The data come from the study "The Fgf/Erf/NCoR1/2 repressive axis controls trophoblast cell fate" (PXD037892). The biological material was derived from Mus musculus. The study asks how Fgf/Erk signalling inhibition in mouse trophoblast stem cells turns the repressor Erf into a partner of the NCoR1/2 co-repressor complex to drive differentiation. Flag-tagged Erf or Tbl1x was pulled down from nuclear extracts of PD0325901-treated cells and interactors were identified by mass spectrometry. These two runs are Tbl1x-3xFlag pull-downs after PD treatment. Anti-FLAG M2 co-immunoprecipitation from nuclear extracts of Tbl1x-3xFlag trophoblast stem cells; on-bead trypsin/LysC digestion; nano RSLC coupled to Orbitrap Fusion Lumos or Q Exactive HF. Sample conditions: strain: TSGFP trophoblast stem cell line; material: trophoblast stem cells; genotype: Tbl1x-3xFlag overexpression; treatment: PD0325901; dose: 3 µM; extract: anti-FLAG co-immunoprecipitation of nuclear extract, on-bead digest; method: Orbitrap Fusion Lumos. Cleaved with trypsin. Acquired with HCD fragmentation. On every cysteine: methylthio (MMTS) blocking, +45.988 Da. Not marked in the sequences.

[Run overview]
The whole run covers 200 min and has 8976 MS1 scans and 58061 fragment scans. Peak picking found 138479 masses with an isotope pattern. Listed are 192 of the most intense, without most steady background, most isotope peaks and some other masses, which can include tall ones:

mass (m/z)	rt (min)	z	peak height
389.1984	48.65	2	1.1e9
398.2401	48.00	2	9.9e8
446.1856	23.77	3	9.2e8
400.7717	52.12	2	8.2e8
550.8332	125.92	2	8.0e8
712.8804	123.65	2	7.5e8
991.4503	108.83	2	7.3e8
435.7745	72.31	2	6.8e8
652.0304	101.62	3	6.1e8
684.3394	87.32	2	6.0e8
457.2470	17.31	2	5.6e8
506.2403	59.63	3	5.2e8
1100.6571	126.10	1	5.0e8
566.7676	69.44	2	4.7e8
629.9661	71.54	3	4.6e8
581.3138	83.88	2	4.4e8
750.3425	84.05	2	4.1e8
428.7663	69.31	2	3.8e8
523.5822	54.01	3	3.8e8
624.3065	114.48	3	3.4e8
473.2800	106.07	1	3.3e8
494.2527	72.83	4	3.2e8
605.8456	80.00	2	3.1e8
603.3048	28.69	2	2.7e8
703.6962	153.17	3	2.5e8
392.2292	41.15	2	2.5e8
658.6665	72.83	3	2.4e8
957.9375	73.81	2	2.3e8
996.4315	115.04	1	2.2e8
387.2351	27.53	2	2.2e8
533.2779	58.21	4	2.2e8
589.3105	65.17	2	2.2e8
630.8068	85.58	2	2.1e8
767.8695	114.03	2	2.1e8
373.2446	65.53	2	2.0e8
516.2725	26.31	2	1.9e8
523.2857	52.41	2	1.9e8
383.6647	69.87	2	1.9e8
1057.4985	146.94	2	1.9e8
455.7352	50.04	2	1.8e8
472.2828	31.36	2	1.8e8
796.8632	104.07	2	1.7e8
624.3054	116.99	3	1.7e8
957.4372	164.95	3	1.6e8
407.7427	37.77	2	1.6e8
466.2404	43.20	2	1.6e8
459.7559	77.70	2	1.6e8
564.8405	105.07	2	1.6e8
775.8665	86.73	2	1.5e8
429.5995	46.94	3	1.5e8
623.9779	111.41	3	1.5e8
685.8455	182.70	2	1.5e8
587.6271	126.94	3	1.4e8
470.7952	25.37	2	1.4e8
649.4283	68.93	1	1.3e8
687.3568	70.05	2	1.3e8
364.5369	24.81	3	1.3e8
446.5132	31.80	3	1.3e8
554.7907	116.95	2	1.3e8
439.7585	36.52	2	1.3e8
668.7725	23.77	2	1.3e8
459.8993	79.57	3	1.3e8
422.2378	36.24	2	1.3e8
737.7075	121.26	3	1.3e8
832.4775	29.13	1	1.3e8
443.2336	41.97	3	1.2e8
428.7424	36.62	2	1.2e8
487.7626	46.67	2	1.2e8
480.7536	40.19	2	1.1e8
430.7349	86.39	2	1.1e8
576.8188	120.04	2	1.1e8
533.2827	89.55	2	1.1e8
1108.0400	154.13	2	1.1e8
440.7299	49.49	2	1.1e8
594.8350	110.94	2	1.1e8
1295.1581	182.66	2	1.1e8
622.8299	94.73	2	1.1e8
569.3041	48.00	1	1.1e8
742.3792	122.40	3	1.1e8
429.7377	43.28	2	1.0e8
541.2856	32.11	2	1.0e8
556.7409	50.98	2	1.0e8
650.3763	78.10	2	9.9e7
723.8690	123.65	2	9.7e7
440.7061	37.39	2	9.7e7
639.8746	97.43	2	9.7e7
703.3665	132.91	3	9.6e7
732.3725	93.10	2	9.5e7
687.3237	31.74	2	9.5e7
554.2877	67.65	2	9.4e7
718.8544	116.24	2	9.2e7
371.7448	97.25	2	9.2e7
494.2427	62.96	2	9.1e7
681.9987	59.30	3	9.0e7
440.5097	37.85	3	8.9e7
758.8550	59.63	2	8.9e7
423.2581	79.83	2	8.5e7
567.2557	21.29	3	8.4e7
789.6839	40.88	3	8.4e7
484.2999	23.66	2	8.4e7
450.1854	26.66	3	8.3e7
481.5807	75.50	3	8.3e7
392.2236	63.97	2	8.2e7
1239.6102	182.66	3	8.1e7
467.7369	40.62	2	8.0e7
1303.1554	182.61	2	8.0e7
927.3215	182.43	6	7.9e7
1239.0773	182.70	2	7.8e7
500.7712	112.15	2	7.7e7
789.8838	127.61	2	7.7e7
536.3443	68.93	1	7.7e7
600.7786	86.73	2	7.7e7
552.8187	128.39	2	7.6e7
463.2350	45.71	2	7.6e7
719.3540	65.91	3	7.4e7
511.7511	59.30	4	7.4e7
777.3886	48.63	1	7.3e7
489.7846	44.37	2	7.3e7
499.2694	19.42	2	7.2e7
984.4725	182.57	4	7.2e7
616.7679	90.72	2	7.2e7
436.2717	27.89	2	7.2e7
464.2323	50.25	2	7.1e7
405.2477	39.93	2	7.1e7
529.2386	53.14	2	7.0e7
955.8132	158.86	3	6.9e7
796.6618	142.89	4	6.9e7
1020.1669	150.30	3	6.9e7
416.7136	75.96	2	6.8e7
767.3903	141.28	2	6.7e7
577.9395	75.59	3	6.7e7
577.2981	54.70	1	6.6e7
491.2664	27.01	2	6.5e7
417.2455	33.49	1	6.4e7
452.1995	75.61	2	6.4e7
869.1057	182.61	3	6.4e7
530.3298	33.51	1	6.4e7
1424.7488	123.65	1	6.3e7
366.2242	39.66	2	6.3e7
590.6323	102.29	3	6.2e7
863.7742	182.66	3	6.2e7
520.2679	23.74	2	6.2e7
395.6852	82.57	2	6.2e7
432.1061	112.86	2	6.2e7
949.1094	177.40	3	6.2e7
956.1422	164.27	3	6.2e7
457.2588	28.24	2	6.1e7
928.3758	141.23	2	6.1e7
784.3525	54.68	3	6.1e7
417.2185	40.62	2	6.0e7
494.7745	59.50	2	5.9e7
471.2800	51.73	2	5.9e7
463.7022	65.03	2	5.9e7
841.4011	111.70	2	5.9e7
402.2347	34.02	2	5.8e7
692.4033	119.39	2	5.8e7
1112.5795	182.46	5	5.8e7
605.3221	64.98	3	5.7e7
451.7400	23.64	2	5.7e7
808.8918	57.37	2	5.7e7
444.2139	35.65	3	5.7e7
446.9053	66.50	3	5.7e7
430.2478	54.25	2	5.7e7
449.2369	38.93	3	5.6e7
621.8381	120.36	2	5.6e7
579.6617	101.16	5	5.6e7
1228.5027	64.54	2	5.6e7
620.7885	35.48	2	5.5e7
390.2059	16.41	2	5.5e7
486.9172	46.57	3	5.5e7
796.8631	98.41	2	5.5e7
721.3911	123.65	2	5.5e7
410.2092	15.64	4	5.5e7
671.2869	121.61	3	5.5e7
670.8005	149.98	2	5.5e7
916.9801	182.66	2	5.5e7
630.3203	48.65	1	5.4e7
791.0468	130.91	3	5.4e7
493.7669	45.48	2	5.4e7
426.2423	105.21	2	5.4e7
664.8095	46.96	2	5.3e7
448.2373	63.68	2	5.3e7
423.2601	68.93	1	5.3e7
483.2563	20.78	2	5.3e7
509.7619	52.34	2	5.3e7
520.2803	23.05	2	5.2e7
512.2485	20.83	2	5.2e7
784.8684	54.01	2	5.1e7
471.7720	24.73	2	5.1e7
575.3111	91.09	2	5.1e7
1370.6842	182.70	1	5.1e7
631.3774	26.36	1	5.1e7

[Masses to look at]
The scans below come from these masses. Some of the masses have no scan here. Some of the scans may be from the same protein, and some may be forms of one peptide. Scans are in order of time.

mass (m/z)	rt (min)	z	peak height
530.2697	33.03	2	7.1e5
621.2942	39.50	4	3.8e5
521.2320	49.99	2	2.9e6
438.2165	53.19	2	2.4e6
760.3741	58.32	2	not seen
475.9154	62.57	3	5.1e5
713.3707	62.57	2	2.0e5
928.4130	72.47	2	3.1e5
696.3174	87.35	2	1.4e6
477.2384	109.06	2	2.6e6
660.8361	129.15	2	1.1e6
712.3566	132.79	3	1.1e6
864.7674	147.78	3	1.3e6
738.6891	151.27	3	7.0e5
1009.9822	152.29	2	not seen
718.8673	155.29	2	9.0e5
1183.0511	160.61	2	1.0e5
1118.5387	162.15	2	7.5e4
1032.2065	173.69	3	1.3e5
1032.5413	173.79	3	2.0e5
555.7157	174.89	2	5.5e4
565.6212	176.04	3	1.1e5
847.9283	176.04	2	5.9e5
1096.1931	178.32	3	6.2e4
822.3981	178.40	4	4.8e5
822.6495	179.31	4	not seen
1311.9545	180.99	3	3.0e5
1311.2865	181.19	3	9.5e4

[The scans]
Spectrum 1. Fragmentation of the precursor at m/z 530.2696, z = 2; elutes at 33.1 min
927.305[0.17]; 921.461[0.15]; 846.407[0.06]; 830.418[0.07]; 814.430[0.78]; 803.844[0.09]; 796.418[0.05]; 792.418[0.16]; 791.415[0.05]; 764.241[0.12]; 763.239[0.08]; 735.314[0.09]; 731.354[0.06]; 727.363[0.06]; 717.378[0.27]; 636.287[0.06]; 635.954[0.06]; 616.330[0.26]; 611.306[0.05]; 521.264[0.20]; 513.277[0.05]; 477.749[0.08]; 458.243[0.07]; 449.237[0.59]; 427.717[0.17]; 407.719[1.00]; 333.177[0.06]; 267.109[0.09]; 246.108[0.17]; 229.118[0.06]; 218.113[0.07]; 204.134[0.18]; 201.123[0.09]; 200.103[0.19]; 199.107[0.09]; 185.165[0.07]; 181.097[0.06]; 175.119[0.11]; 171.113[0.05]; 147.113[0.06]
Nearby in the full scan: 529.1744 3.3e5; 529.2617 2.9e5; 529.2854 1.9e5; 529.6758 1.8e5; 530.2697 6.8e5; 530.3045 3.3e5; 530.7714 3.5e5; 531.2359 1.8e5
Candidates:
- SGTPTSPVEGK - firm, 99%
Fragment ions: y1 (147.11), y2 (204.13), y3 (333.18), y6 (616.33), y7 (717.38), y8 (814.43), y8²⁺ (407.72), y9²⁺ (458.24), b3 (246.11), b8 (727.36), y8-H2O (796.42), y9-H2O²⁺ (449.24), y10-H2O²⁺ (477.75), a3 (218.11), precursor-H2O²⁺ (521.26), TP-CO internal (171.11), TP-H2O internal (181.10), TP internal (199.11), VE-CO internal (201.12), VE internal (229.12), PTSPVE internal (611.31)

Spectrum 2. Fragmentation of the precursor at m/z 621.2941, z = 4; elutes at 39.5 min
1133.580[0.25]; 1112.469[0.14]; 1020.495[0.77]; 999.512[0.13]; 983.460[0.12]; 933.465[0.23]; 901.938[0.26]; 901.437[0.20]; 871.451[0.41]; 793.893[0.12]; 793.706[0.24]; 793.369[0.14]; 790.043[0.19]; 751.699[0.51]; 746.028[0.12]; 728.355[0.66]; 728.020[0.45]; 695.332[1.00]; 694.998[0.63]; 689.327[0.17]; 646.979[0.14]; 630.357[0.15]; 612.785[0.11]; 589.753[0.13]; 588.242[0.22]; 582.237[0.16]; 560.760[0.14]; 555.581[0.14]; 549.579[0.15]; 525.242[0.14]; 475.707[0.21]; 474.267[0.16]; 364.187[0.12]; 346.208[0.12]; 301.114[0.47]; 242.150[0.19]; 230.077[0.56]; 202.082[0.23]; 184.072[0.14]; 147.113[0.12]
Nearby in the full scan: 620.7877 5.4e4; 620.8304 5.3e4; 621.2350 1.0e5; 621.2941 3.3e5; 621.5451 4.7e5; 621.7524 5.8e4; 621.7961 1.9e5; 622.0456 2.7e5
Candidates:
- NDAVSGHSQSSAAHISSSEGVQAQK - firm, 99%
Fragment ions: y1 (147.11), y3 (346.21), y4 (474.27), y6 (630.36), y9 (933.47), y10 (1020.50), y11 (1133.58), y16²⁺ (793.89), y18²⁺ (901.44), y19³⁺ (646.98), y21³⁺ (695.00), y22³⁺ (728.02), y23³⁺ (751.70), y24³⁺ (790.04), b2 (230.08), b3 (301.11), a2 (202.08), y21³⁺ 13C (695.33), y22³⁺ 13C (728.36), y18²⁺ 13C (901.94)

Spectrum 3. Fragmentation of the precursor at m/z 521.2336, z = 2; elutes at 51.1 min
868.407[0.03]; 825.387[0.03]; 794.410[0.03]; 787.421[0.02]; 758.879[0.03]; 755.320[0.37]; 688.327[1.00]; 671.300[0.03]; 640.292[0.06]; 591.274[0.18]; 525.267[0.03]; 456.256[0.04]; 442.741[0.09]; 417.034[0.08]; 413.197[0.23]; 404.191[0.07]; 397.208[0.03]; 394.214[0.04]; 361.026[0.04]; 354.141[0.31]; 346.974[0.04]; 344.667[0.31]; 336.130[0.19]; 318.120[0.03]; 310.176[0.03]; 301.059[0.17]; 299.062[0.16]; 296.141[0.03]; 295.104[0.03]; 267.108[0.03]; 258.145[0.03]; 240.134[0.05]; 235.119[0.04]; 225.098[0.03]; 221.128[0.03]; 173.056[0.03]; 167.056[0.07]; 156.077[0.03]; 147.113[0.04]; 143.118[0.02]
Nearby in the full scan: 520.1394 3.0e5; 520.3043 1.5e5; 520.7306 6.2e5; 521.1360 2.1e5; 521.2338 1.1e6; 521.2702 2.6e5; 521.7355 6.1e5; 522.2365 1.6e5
Candidates:
- SEHPPLCGR - good, 90%
Fragment ions: y5 (591.27), y5²⁺ (296.14), y6 (688.33), y6²⁺ (344.67), y7 (825.39), y7²⁺ (413.20), b3 (354.14), y6-NH3 (671.30), b3-H2O (336.13), HP internal (235.12), EH internal (267.11)

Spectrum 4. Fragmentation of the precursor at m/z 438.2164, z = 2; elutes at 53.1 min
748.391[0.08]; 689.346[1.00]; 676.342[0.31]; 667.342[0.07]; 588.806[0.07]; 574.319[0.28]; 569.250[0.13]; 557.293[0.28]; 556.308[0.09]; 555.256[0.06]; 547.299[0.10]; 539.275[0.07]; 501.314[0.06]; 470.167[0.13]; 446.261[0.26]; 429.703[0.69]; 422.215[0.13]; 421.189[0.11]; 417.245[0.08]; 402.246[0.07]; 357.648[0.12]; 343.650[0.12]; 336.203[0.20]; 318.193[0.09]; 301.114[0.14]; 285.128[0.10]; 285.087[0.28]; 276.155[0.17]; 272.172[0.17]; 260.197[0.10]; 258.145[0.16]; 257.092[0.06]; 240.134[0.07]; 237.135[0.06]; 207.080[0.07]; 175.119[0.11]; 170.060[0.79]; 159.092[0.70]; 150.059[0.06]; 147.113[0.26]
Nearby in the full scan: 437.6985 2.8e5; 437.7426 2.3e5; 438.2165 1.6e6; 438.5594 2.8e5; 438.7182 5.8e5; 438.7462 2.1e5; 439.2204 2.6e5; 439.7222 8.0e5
Candidates:
- WDQGLEK - firm, 99%
Fragment ions: y1 (147.11), y2 (276.16), y4 (446.26), y5 (574.32), y6 (689.35), y2-H2O (258.15), y5-H2O (556.31), y5-NH3 (557.29), b4-NH3 (470.17), precursor-NH3²⁺ (429.70), DQG internal (301.11), immonium W (159.09)

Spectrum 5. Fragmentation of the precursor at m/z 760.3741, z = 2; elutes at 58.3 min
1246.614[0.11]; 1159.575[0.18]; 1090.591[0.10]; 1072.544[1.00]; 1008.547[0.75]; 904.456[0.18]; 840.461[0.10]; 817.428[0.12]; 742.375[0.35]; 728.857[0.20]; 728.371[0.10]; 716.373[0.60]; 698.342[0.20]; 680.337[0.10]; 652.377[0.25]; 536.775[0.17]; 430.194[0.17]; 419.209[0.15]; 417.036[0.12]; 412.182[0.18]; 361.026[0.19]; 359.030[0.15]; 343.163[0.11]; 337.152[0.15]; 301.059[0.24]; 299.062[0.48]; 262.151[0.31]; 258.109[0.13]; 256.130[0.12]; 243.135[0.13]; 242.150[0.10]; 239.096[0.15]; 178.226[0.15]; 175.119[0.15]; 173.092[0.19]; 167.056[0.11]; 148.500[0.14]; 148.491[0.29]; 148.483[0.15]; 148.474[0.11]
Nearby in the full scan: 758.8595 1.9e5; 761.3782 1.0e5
Candidates:
- TATSSPASTPLSPM[Oxidation]R - firm, 99%
Fragment ions: y1 (175.12), y3 (419.21), y6 (716.37), y7 (817.43), y8 (904.46), y10 (1072.54), y10²⁺ (536.78), y11 (1159.58), y12 (1246.61), b2 (173.09), y6-CH4SO (652.38), y8-CH4SO (840.46), y10-CH4SO (1008.55), b3-H2O (256.13), b4-H2O (343.16), b5-H2O (430.19), precursor-CH4SO²⁺ (728.37)

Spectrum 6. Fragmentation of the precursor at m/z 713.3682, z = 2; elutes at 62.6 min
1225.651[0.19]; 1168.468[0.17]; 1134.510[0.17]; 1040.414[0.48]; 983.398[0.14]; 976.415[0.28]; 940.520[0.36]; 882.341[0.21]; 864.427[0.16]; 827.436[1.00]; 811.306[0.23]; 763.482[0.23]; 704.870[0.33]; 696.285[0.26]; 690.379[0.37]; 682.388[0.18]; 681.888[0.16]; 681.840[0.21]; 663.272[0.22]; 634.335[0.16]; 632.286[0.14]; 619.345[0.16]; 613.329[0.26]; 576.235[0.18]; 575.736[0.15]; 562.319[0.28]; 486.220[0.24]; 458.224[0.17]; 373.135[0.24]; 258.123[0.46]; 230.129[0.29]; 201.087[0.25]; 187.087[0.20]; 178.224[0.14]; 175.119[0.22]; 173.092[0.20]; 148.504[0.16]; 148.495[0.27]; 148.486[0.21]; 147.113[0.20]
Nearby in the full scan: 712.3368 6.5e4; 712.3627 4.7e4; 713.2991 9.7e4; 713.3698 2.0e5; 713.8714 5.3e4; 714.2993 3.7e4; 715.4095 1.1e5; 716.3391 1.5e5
Candidates:
- AEGDLIHQSQSLK - firm, 99%
Fragment ions: y1 (147.11), y5 (562.32), y6 (690.38), y7 (827.44), y8 (940.52), y11 (1225.65), y11²⁺ (613.33), b2 (201.09), b4 (373.14), b5 (486.22), b8 (864.43), a2 (173.09), a5 (458.22)
Probably mixed in: AWQGTADGGMM[Oxidation]ER, 2+, precursor 713.30. Ions: y1 (175.12), b2 (258.12), y6 (696.29), y7 (811.31), y8 (882.34), y9 (983.40), y10 (1040.41), y11 (1168.47)

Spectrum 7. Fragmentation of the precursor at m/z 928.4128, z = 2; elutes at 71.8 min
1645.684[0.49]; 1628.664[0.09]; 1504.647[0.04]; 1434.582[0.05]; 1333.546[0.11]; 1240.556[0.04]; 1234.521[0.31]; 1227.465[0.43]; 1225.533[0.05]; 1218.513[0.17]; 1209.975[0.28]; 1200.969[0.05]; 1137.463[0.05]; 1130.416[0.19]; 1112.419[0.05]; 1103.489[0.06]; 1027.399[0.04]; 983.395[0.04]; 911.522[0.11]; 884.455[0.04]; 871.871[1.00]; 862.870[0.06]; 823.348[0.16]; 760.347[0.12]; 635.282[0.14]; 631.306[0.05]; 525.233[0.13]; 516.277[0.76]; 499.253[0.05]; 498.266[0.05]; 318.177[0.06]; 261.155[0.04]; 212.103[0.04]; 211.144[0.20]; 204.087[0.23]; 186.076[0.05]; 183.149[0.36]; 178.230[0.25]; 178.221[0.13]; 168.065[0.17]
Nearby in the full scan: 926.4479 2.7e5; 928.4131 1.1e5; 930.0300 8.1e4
Candidates:
- LPPNTN[Deamidated]DEVDEDPTGNK - firm, 98%
Fragment ions: y2 (261.16), y3 (318.18), y5 (516.28), y6 (631.31), y7 (760.35), y10 (1103.49), y11 (1218.51), y12 (1333.55), y13 (1434.58), y15 (1645.68), y15²⁺ (823.35), y16²⁺ (871.87), b2 (211.14), b11 (1225.53), y5-H2O (498.27), y5-NH3 (499.25), y15-NH3 (1628.66), y16-H2O²⁺ (862.87), a2 (183.15), PN internal (212.10), PPNTN[Deamidated] internal (525.23)

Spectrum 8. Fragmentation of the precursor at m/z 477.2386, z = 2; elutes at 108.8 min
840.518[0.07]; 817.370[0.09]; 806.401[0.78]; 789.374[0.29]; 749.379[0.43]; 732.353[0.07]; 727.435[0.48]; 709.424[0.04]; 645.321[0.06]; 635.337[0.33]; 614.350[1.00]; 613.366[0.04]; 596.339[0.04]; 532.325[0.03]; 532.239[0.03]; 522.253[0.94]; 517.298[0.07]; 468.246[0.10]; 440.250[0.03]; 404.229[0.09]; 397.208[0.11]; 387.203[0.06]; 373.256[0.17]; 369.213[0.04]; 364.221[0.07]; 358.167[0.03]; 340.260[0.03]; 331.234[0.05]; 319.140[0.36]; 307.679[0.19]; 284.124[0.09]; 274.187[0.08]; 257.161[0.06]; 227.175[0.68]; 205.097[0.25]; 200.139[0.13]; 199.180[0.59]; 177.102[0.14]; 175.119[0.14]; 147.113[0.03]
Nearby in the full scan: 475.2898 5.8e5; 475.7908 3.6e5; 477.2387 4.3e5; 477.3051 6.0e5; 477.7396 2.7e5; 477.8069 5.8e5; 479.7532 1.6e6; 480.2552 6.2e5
Candidates:
- FGNICVVR - firm, 99%
Fragment ions: y1 (175.12), y2 (274.19), y3 (373.26), y4 (522.25), y5 (635.34), y6 (749.38), y7 (806.40), b2 (205.10), b3 (319.14), y2-NH3 (257.16), y6-NH3 (732.35), y7-NH3 (789.37), a2 (177.10)

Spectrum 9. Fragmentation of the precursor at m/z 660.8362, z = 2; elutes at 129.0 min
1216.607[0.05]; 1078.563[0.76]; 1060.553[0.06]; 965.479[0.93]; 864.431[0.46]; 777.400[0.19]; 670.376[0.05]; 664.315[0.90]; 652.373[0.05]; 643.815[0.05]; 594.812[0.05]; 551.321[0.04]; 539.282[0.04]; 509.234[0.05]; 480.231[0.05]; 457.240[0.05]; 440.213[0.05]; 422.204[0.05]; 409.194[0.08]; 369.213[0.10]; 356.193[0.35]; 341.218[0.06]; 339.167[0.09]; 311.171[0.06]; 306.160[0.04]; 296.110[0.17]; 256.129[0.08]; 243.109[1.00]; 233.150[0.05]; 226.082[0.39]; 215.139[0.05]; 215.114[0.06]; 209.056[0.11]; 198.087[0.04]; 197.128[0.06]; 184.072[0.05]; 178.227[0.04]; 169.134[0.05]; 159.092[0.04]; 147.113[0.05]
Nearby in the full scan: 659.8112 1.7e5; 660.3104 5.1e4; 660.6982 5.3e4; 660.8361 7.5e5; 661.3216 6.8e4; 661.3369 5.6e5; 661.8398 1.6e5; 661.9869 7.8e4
Candidates:
- NQLTSLPSAICK - firm, 99%
Fragment ions: y1 (147.11), y2 (296.11), y3 (409.19), y4 (480.23), y6 (664.32), y7 (777.40), y8 (864.43), y9 (965.48), y10 (1078.56), b2 (243.11), b3 (356.19), b4 (457.24), y10-H2O (1060.55), y11-H2O²⁺ (594.81), b2-NH3 (226.08), b3-NH3 (339.17), b4-NH3 (440.21), a2 (215.11), LT-H2O internal (197.13), LT internal (215.14), PSA internal (256.13), LPSA internal (369.21)

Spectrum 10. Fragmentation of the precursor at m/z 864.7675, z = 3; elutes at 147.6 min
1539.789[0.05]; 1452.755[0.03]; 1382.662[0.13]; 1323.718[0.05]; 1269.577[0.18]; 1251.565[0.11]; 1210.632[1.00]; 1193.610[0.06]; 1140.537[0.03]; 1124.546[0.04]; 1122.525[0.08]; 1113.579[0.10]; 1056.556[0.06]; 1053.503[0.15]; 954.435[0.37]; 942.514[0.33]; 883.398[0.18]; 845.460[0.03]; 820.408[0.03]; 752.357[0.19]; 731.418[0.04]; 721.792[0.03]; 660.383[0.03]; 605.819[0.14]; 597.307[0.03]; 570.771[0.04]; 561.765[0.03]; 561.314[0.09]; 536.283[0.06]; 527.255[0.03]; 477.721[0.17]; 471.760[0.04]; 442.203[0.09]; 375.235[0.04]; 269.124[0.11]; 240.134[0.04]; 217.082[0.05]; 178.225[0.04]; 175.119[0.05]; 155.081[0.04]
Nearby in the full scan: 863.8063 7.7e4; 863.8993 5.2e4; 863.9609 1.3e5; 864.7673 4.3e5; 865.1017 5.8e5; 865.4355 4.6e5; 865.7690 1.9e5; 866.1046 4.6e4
Candidates:
- HGLEVSEMAVSELPGNPNAVWTVR - firm, 99%
Fragment ions: y1 (175.12), y3 (375.24), y4 (561.31), y5 (660.38), y6 (731.42), y7 (845.46), y8 (942.51), y8²⁺ (471.76), y9 (1056.56), y10 (1113.58), y11 (1210.63), y11²⁺ (605.82), y12 (1323.72), y13 (1452.76), y14 (1539.79), b5 (536.28), b7 (752.36), b8 (883.40), b8²⁺ (442.20), b9 (954.44), b9²⁺ (477.72), b10 (1053.50), b10²⁺ (527.26), b11 (1140.54), b11²⁺ (570.77), b12 (1269.58), b13 (1382.66), y11-NH3 (1193.61), y11-NH3²⁺ (597.31), b11-H2O (1122.53), b11-H2O²⁺ (561.77), b12-H2O (1251.57), PG internal (155.08), SE internal (217.08), PGN internal (269.12)

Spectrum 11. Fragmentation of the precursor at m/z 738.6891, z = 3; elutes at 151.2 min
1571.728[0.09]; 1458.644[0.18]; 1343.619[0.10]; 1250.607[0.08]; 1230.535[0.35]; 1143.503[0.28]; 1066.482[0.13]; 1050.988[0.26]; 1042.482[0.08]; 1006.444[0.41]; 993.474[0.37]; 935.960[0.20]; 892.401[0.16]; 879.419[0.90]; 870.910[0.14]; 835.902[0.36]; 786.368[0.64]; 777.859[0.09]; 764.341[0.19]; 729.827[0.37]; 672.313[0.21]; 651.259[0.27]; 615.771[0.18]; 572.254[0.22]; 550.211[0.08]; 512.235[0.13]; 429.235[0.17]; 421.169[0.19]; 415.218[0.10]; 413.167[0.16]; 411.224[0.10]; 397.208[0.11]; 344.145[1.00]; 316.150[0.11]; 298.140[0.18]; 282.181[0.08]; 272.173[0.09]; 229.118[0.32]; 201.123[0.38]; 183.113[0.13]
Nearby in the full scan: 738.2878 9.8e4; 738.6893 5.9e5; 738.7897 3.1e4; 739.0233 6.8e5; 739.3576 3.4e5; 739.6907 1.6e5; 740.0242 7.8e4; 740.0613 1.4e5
Candidates:
- LDDLSVLDLSHNQLTECPR - firm, 99%
Fragment ions: y2 (272.17), y3 (421.17), y4 (550.21), y5 (651.26), y6 (764.34), y7 (892.40), y8 (1006.44), y9 (1143.50), y9²⁺ (572.25), y10 (1230.54), y10²⁺ (615.77), y11 (1343.62), y11²⁺ (672.31), y12 (1458.64), y12²⁺ (729.83), y13 (1571.73), y13²⁺ (786.37), y14²⁺ (835.90), y15²⁺ (879.42), y16²⁺ (935.96), y17²⁺ (993.47), y18²⁺ (1050.99), b2 (229.12), b3 (344.15), y13-NH3²⁺ (777.86), y15-NH3²⁺ (870.91), y18-NH3²⁺ (1042.48), a2 (201.12), a3 (316.15), DLSV internal (415.22), LDLS internal (429.24)

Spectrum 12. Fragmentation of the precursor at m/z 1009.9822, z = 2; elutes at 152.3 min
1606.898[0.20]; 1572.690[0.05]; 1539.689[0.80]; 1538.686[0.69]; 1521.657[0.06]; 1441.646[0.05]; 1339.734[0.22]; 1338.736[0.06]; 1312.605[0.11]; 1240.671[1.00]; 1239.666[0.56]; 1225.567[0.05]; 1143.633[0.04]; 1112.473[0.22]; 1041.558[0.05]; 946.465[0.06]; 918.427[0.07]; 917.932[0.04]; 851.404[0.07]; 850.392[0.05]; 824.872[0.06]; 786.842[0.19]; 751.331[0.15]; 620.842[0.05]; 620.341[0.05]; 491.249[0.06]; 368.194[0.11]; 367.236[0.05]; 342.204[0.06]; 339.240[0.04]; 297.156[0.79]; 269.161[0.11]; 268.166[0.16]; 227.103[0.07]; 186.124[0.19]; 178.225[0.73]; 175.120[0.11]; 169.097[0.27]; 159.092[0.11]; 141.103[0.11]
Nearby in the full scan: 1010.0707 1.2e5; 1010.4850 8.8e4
Candidates:
- ALPAQPESLCIVEMGGTEK - firm, 99%
Fragment ions: y5 (491.25), y7 (751.33), y8 (850.39), y10 (1112.47), y11 (1225.57), y12 (1312.61), y13 (1441.65), y14 (1538.69), y17²⁺ (917.93), y9-NH3 (946.47), y14-NH3 (1521.66), y15-H2O²⁺ (824.87), PAQ internal (297.16), IVE internal (342.20), y17²⁺ 13C (918.43), y14 13C (1539.69)

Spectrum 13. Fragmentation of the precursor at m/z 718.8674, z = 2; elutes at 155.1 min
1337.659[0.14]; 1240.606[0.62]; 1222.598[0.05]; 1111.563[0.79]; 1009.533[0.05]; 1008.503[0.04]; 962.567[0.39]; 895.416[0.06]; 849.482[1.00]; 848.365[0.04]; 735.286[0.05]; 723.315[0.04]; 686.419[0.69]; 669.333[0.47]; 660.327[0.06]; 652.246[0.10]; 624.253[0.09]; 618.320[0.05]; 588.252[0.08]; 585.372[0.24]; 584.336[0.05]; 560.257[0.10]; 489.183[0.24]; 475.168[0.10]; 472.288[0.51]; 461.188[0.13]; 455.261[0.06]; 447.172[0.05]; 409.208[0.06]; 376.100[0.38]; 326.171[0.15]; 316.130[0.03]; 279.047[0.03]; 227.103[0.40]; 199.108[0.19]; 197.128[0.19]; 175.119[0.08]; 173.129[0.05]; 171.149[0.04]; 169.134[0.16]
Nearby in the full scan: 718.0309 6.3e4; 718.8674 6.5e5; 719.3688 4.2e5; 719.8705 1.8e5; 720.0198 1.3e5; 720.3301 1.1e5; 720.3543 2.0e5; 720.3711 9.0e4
Candidates:
- VPECLYTLPSLR - firm, 99%
Fragment ions: y1 (175.12), y4 (472.29), y5 (585.37), y6 (686.42), y7 (849.48), y8 (962.57), y9 (1111.56), y10 (1240.61), y11 (1337.66), y11²⁺ (669.33), b2 (197.13), b3 (326.17), b4 (475.17), b5 (588.25), y4-NH3 (455.26), y10-H2O (1222.60), y11-H2O²⁺ (660.33), a2 (169.13), a4 (447.17), a5 (560.26), PE-CO internal (199.11), PE internal (227.10), EC internal (279.05), PEC internal (376.10), PECL internal (489.18), PECLY internal (652.25)

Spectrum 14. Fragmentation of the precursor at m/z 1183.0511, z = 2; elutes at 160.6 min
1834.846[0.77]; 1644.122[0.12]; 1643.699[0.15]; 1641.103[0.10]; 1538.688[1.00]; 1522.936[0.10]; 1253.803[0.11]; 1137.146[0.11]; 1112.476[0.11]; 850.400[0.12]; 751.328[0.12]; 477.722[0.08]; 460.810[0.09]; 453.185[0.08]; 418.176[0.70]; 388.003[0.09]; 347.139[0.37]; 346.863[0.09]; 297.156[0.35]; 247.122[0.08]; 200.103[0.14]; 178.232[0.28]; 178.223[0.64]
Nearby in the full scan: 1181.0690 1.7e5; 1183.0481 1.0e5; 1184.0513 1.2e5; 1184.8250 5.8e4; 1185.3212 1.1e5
Compared with scan 12, this peptide measures about 346.14 Da heavier. The peaks in common include that scan's y7, y8, y10 and y14.
Candidates:
- SMQALPAQPESLCIVEMGGTEK - good, 90%
Fragment ions: y7 (751.33), y8 (850.40), y10 (1112.48), y14 (1538.69), y17 (1834.85), b3 (347.14), b4 (418.18), QA internal (200.10), PAQ internal (297.16)

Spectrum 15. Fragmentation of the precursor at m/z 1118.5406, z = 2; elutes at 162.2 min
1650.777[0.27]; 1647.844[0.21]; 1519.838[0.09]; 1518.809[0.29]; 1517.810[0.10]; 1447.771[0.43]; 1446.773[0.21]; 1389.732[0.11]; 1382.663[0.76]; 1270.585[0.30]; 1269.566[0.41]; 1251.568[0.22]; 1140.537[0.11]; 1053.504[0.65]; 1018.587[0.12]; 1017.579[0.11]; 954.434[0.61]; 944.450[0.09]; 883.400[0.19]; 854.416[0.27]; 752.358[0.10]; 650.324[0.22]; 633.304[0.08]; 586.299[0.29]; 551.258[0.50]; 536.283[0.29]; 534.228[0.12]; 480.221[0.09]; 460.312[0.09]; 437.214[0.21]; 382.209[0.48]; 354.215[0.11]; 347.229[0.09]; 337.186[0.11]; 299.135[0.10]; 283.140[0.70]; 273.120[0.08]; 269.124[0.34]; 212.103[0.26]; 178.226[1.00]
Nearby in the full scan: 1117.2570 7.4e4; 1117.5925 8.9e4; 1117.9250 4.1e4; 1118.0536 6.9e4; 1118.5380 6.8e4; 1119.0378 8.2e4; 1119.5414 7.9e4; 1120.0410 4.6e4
Against scan 10, the neutral mass is about 356.21 Da lighter. The peaks in common include scan 10's b5, b7, b8, b9, b10, b11 and b13. Shifted by that mass: that scan's y8 to 586.30 (y5 here), y11 to 854.42 (y8 here).
Candidates:
- HGLEVSEMAVSELPGNPNAVW - firm, 99%
Fragment ions: y5 (586.30), y8 (854.42), b4 (437.21), b5 (536.28), b7 (752.36), b8 (883.40), b9 (954.43), b10 (1053.50), b11 (1140.54), b13 (1382.66), b16 (1650.78), b12-H2O (1251.57), NP internal (212.10), PGN internal (269.12), PNA internal (283.14), LPGN internal (382.21), PGNPN internal (480.22), PGNPNA internal (551.26)

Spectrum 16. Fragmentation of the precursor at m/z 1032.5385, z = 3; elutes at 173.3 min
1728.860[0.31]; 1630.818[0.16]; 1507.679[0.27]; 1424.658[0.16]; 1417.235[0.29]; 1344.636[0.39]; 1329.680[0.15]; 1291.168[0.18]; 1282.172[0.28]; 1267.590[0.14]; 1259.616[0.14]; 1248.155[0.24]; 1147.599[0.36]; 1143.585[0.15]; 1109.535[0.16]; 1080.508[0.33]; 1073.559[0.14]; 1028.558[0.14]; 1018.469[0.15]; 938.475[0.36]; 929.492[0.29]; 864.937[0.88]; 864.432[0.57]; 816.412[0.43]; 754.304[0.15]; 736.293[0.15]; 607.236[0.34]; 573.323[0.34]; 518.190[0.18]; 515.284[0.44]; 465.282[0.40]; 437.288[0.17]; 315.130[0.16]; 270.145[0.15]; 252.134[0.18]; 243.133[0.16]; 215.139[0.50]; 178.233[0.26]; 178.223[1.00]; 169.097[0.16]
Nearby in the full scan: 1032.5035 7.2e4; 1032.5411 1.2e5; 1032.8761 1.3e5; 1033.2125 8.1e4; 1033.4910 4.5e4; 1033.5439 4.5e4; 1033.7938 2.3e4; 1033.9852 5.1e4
Candidates:
- GKAEITLLVQGQEPPGFWDVLGGEPSEIK with an M+1 precursor - tentative, 40%
- GKAEITLLVQ[Deamidated]GQEPPGFWDVLGGEPSEIK - speculative, 25%
- GKAEITLLVQGQ[Deamidated]EPPGFWDVLGGEPSEIK - speculative, 20%
Fragment ions (first sequence): y5 (573.32), y8 (816.41), y9 (929.49), y10 (1028.56), y11 (1143.59), y12 (1329.68), y15 (1630.82), y16²⁺ (864.43), y23²⁺ (1248.16), b2-NH3 (169.10), PPG internal (252.13), GQE internal (315.13), y16²⁺ 13C (864.94)

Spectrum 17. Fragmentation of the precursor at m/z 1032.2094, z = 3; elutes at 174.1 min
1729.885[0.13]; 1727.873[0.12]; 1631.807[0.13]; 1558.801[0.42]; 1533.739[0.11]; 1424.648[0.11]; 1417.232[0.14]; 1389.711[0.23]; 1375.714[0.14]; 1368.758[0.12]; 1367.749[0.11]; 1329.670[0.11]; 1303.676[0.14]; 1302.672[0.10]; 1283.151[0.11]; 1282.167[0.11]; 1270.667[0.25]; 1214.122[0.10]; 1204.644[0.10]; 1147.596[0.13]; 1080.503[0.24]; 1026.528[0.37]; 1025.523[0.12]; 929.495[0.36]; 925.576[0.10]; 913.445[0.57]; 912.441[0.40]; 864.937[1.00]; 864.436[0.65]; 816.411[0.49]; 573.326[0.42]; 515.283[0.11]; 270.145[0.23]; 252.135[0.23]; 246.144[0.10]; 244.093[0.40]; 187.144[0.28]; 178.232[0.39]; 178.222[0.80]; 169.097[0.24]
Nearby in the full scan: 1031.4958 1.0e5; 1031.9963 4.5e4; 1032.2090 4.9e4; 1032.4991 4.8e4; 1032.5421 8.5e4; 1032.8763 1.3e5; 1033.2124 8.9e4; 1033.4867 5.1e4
Candidates:
- GKAEITLLVQGQEPPGFWDVLGGEPSEIK - good, 90%
Fragment ions: y5 (573.33), y8 (816.41), y9 (929.50), y12 (1329.67), y16 (1727.87), y16²⁺ (864.44), b9 (925.58), b13 (1367.75), b2-NH3 (169.10), b19-NH3²⁺ (1025.52), precursor-NH3³⁺ (1026.53), GGE internal (244.09), PPG internal (252.14), y16²⁺ 13C (864.94), b13 13C (1368.76)

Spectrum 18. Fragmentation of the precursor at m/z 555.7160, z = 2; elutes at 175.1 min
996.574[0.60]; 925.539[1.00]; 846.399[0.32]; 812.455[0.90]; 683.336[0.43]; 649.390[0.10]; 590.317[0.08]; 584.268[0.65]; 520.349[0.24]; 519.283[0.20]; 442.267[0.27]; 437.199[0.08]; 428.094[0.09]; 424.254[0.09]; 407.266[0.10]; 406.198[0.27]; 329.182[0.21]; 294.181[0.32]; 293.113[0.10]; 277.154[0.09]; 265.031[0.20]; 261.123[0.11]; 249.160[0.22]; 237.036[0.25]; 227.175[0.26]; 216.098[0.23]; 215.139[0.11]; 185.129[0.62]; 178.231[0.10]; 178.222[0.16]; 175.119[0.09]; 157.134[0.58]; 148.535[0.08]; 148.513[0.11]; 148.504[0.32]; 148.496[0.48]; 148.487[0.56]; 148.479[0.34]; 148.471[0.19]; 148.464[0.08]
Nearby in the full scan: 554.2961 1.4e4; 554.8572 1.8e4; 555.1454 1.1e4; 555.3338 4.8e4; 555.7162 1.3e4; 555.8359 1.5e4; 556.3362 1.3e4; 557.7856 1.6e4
Candidates:
- DCYVFLCR - firm, 99%
Fragment ions: y1 (175.12), y3 (437.20), y4 (584.27), y5 (683.34), y6 (846.40), b2 (265.03), b3 (428.09), a2 (237.04)

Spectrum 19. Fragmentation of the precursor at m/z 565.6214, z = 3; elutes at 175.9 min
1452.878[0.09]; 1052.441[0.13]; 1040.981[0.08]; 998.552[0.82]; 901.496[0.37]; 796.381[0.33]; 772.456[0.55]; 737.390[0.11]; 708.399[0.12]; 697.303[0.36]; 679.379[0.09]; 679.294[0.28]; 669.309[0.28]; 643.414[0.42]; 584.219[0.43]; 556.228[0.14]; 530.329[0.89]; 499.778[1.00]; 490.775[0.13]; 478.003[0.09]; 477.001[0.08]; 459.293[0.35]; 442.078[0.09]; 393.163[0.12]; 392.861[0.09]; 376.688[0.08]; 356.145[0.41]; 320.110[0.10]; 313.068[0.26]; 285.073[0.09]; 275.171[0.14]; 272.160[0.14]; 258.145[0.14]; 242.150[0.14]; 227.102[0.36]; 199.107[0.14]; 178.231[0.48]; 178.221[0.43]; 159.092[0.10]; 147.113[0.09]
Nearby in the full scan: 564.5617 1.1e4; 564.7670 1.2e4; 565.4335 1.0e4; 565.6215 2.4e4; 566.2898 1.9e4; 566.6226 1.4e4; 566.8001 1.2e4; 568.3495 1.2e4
Candidates:
- TGLCYLPEELAALQK - firm, 99%
Fragment ions: y1 (147.11), y2 (275.17), y4 (459.29), y5 (530.33), y6 (643.41), y7 (772.46), y8 (901.50), y9 (998.55), y9²⁺ (499.78), b3 (272.16), b5 (584.22), b6 (697.30), b9 (1052.44), y2-NH3 (258.15), y9-H2O²⁺ (490.78), b6-H2O (679.29), a5 (556.23), a6 (669.31), PE-CO internal (199.11), PE internal (227.10), LQ internal (242.15), CY-CO internal (285.07), CY internal (313.07), GLC internal (320.11), PEE internal (356.15)

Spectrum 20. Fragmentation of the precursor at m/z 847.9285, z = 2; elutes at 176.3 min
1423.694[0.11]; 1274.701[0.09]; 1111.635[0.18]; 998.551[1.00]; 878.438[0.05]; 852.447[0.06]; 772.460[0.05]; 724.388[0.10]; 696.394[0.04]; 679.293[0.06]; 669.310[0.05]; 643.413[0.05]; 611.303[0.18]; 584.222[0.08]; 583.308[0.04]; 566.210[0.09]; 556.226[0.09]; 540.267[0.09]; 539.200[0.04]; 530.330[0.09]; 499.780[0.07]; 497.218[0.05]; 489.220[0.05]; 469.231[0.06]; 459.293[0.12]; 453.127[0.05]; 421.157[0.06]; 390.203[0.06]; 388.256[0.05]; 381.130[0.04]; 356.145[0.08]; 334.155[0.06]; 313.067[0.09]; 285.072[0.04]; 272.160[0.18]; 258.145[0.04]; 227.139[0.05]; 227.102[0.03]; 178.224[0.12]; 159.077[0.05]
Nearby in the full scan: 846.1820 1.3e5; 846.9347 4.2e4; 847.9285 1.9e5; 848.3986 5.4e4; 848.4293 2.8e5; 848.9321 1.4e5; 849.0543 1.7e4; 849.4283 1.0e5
The same neutral mass as scan 19, in a different charge state and at about the same time. Shared peaks include that scan's b3, b5, y4, y5, y6, y7, y9 and y9²⁺.
Candidates:
- TGLCYLPEELAALQK - firm, 99%
Fragment ions: y3 (388.26), y4 (459.29), y5 (530.33), y6 (643.41), y7 (772.46), y9 (998.55), y9²⁺ (499.78), y10 (1111.64), y11 (1274.70), y12 (1423.69), b2 (159.08), b3 (272.16), b4 (421.16), b5 (584.22), y2-NH3 (258.15), b5-H2O (566.21), b6-H2O (679.29), a5 (556.23), PE internal (227.10), CY-CO internal (285.07), CY internal (313.07), PEE internal (356.15), LPEE internal (469.23), PEELA internal (540.27), PEELAA internal (611.30)

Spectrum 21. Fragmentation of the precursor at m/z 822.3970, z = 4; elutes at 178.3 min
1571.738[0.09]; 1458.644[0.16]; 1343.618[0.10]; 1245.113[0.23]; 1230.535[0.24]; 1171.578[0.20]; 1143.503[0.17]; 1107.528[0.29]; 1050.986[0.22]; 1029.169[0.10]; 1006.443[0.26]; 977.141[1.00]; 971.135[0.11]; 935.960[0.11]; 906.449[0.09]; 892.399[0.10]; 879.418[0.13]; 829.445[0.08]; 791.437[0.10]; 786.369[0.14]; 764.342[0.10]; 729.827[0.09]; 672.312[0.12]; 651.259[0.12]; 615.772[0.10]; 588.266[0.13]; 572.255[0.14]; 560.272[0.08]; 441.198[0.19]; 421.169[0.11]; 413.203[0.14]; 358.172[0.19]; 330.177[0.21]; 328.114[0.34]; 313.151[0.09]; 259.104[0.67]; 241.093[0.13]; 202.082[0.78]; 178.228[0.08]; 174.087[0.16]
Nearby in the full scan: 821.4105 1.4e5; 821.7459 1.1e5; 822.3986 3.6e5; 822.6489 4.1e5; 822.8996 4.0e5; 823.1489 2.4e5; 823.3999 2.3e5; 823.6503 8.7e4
Compared with scan 11, this peptide measures about 1072.51 Da heavier. Recurring here: scan 11's y11²⁺, y12, y12²⁺, y13, y13²⁺, y15²⁺, y16²⁺ and y18²⁺.
Candidates:
- NSGVPDDIFKLDDLSVLDLSHNQLTECPR - firm, 99%
Fragment ions: y3 (421.17), y5 (651.26), y6 (764.34), y7 (892.40), y8 (1006.44), y9 (1143.50), y9²⁺ (572.26), y10 (1230.54), y10²⁺ (615.77), y11 (1343.62), y11²⁺ (672.31), y12 (1458.64), y12²⁺ (729.83), y13 (1571.74), y13²⁺ (786.37), y15²⁺ (879.42), y16²⁺ (935.96), y18²⁺ (1050.99), y19²⁺ (1107.53), y20²⁺ (1171.58), y21²⁺ (1245.11), y23³⁺ (906.45), y25³⁺ (977.14), y27³⁺ (1029.17), b2 (202.08), b3 (259.10), b4 (358.17), b3-H2O (241.09), a2 (174.09), a4 (330.18), PDD internal (328.11), PDDI internal (441.20), PDDIF internal (588.27)

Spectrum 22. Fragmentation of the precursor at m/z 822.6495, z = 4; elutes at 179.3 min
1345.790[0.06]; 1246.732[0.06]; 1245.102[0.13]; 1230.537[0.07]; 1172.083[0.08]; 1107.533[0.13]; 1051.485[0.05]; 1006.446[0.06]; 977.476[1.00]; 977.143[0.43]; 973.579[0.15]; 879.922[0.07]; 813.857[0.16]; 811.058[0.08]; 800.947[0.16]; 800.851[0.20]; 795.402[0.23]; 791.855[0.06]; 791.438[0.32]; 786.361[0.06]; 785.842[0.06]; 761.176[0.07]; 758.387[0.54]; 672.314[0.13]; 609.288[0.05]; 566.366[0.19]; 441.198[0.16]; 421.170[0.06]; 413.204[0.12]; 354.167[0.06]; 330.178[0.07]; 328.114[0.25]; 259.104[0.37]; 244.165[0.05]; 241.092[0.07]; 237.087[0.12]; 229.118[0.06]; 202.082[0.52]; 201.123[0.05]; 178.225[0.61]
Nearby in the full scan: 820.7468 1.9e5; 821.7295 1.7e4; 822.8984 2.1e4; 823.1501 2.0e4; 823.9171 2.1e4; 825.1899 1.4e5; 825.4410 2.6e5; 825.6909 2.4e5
Candidates:
- NSGVPDDIFKLDDLSVLDLSHNQLTECPR with an M+1 precursor - good, 90%
Fragment ions: y3 (421.17), y8 (1006.45), y10 (1230.54), y11²⁺ (672.31), y19²⁺ (1107.53), y21²⁺ (1245.10), y25³⁺ (977.14), b2 (202.08), b3 (259.10), b3-H2O (241.09), PDD internal (328.11), PDDI internal (441.20), y25³⁺ 13C (977.48)

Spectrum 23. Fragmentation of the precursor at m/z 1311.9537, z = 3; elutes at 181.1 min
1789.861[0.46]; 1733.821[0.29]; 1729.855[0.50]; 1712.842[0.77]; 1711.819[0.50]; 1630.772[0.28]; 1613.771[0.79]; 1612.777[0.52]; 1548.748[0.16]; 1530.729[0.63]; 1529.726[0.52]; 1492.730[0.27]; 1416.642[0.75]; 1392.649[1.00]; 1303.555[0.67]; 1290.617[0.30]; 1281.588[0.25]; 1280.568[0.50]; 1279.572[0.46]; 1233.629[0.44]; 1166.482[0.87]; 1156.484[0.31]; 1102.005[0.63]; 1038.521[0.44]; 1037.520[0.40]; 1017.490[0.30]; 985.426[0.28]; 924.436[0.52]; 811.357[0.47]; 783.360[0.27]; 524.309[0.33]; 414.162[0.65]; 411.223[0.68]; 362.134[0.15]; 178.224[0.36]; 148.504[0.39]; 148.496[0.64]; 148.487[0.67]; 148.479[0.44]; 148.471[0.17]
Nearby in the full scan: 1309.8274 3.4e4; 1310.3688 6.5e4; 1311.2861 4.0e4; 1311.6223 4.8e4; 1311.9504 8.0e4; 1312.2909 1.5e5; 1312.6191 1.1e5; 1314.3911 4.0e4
Candidates:
- YSEPLEEHGNFLITVPGGSDGPSGVLICSENYITYK with an M+2 precursor - good, 90%
Fragment ions: y3 (411.22), y4 (524.31), y8 (1017.49), y9 (1166.48), y10 (1279.57), y11 (1392.65), y13 (1548.75), y16 (1789.86), y21²⁺ (1102.01), b8 (985.43), b10 (1156.48), b11 (1303.56), b12 (1416.64), b13 (1529.73), b14 (1630.77), b15 (1729.86), y13-H2O (1530.73), b3-H2O (362.13), b14-H2O (1612.78), b15-H2O (1711.82), PGGSD internal (414.16), y10 13C (1280.57), b14-H2O 13C (1613.77)

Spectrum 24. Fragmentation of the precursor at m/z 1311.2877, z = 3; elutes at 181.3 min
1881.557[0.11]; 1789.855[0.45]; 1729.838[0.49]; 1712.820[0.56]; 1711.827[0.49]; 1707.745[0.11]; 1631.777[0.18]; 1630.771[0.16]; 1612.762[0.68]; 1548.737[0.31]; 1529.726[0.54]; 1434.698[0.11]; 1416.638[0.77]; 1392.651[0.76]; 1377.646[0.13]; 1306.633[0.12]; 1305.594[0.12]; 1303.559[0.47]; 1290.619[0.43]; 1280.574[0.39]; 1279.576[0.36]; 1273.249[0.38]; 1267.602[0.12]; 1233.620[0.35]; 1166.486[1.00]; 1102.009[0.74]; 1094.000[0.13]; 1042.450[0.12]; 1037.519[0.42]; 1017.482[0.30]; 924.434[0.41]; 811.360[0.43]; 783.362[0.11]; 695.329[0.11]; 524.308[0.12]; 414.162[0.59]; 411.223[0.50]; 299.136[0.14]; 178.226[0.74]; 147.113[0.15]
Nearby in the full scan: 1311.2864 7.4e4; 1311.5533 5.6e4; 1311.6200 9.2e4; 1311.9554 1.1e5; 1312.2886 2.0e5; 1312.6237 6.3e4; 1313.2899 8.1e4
Candidates:
- YSEPLEEHGNFLITVPGGSDGPSGVLICSENYITYK - good, 90%
Fragment ions: y1 (147.11), y3 (411.22), y4 (524.31), y8 (1017.48), y9 (1166.49), y10 (1279.58), y11 (1392.65), y13 (1548.74), y16 (1789.86), y21²⁺ (1102.01), b9 (1042.45), b11 (1303.56), b12 (1416.64), b13 (1529.73), b14 (1630.77), b15 (1729.84), y25-NH3²⁺ (1306.63), b14-H2O (1612.76), b15-H2O (1711.83), b15-NH3 (1712.82), precursor-NH3³⁺ (1305.59), PGGS internal (299.14), PGGSD internal (414.16), y10 13C (1280.57), b14 13C (1631.78)

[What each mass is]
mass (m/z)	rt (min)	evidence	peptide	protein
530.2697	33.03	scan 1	SGTPTSPVEGK	Rrp1b
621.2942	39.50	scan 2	NDAVSGHSQSSAAHISSSEGVQAQK	Rrp1b
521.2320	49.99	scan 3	SEHPPLCGR	Sf3b3
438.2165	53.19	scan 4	WDQGLEK	Flii
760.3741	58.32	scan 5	TATSSPASTPLSPM[Oxidation]R	Rrp1b
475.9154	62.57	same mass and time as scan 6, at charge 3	AEGDLIHQSQSLK	Trim6
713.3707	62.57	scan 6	AEGDLIHQSQSLK	Trim6
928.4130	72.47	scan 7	LPPNTN[Deamidated]DEVDEDPTGNK	Sf3b3
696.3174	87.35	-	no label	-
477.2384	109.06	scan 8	FGNICVVR	Sf3b3
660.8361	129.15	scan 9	NQLTSLPSAICK	Flii
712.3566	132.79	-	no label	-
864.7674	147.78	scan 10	HGLEVSEMAVSELPGNPNAVWTVR	Sf3b3
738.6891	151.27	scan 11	LDDLSVLDLSHNQLTECPR	Flii
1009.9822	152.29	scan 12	ALPAQPESLCIVEMGGTEK	Sf3b3
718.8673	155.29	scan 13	VPECLYTLPSLR	Flii
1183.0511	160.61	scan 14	SMQALPAQPESLCIVEMGGTEK	Sf3b3
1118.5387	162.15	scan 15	HGLEVSEMAVSELPGNPNAVW	Sf3b3
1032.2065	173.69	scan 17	GKAEITLLVQGQEPPGFWDVLGGEPSEIK	Flii
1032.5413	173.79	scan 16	GKAEITLLVQGQEPPGFWDVLGGEPSEIK with an M+1 precursor (uncertain)	Flii
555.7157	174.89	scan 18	DCYVFLCR	Flii
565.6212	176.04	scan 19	TGLCYLPEELAALQK	Flii
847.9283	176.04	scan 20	TGLCYLPEELAALQK	Flii
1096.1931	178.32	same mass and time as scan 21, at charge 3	NSGVPDDIFKLDDLSVLDLSHNQLTECPR	Flii
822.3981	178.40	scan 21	NSGVPDDIFKLDDLSVLDLSHNQLTECPR	Flii
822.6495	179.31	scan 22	NSGVPDDIFKLDDLSVLDLSHNQLTECPR with an M+1 precursor	Flii
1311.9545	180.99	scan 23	YSEPLEEHGNFLITVPGGSDGPSGVLICSENYITYK with an M+2 precursor	Sf3b3
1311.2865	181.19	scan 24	YSEPLEEHGNFLITVPGGSDGPSGVLICSENYITYK	Sf3b3

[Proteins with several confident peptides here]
- Scans 1, 2 and 5: 3 peptides of Ribosomal RNA processing protein 1 homolog B (Rrp1b, Q91YK2). These scans cover residues 479-503, 523-533 and 694-708 of its 724 residues.
- Scans 3, 7, 8, 10, 12, 14, 15, 23 and 24: 8 peptides of Splicing factor 3B subunit 3 (Sf3b3, Q921M3). These scans cover residues 224-259, 440-463, 629-650, 1050-1074 and 1150-1158 of its 1217 residues.
- Scans 4, 9, 11, 13, 16, 17, 18, 19, 20, 21 and 22: 8 peptides of Protein flightless-1 homolog (Flii, Q9JJ28). These scans cover residues 43-57, 93-121, 238-249, 279-290, 476-482, 686-714 and 932-939 of its 1271 residues.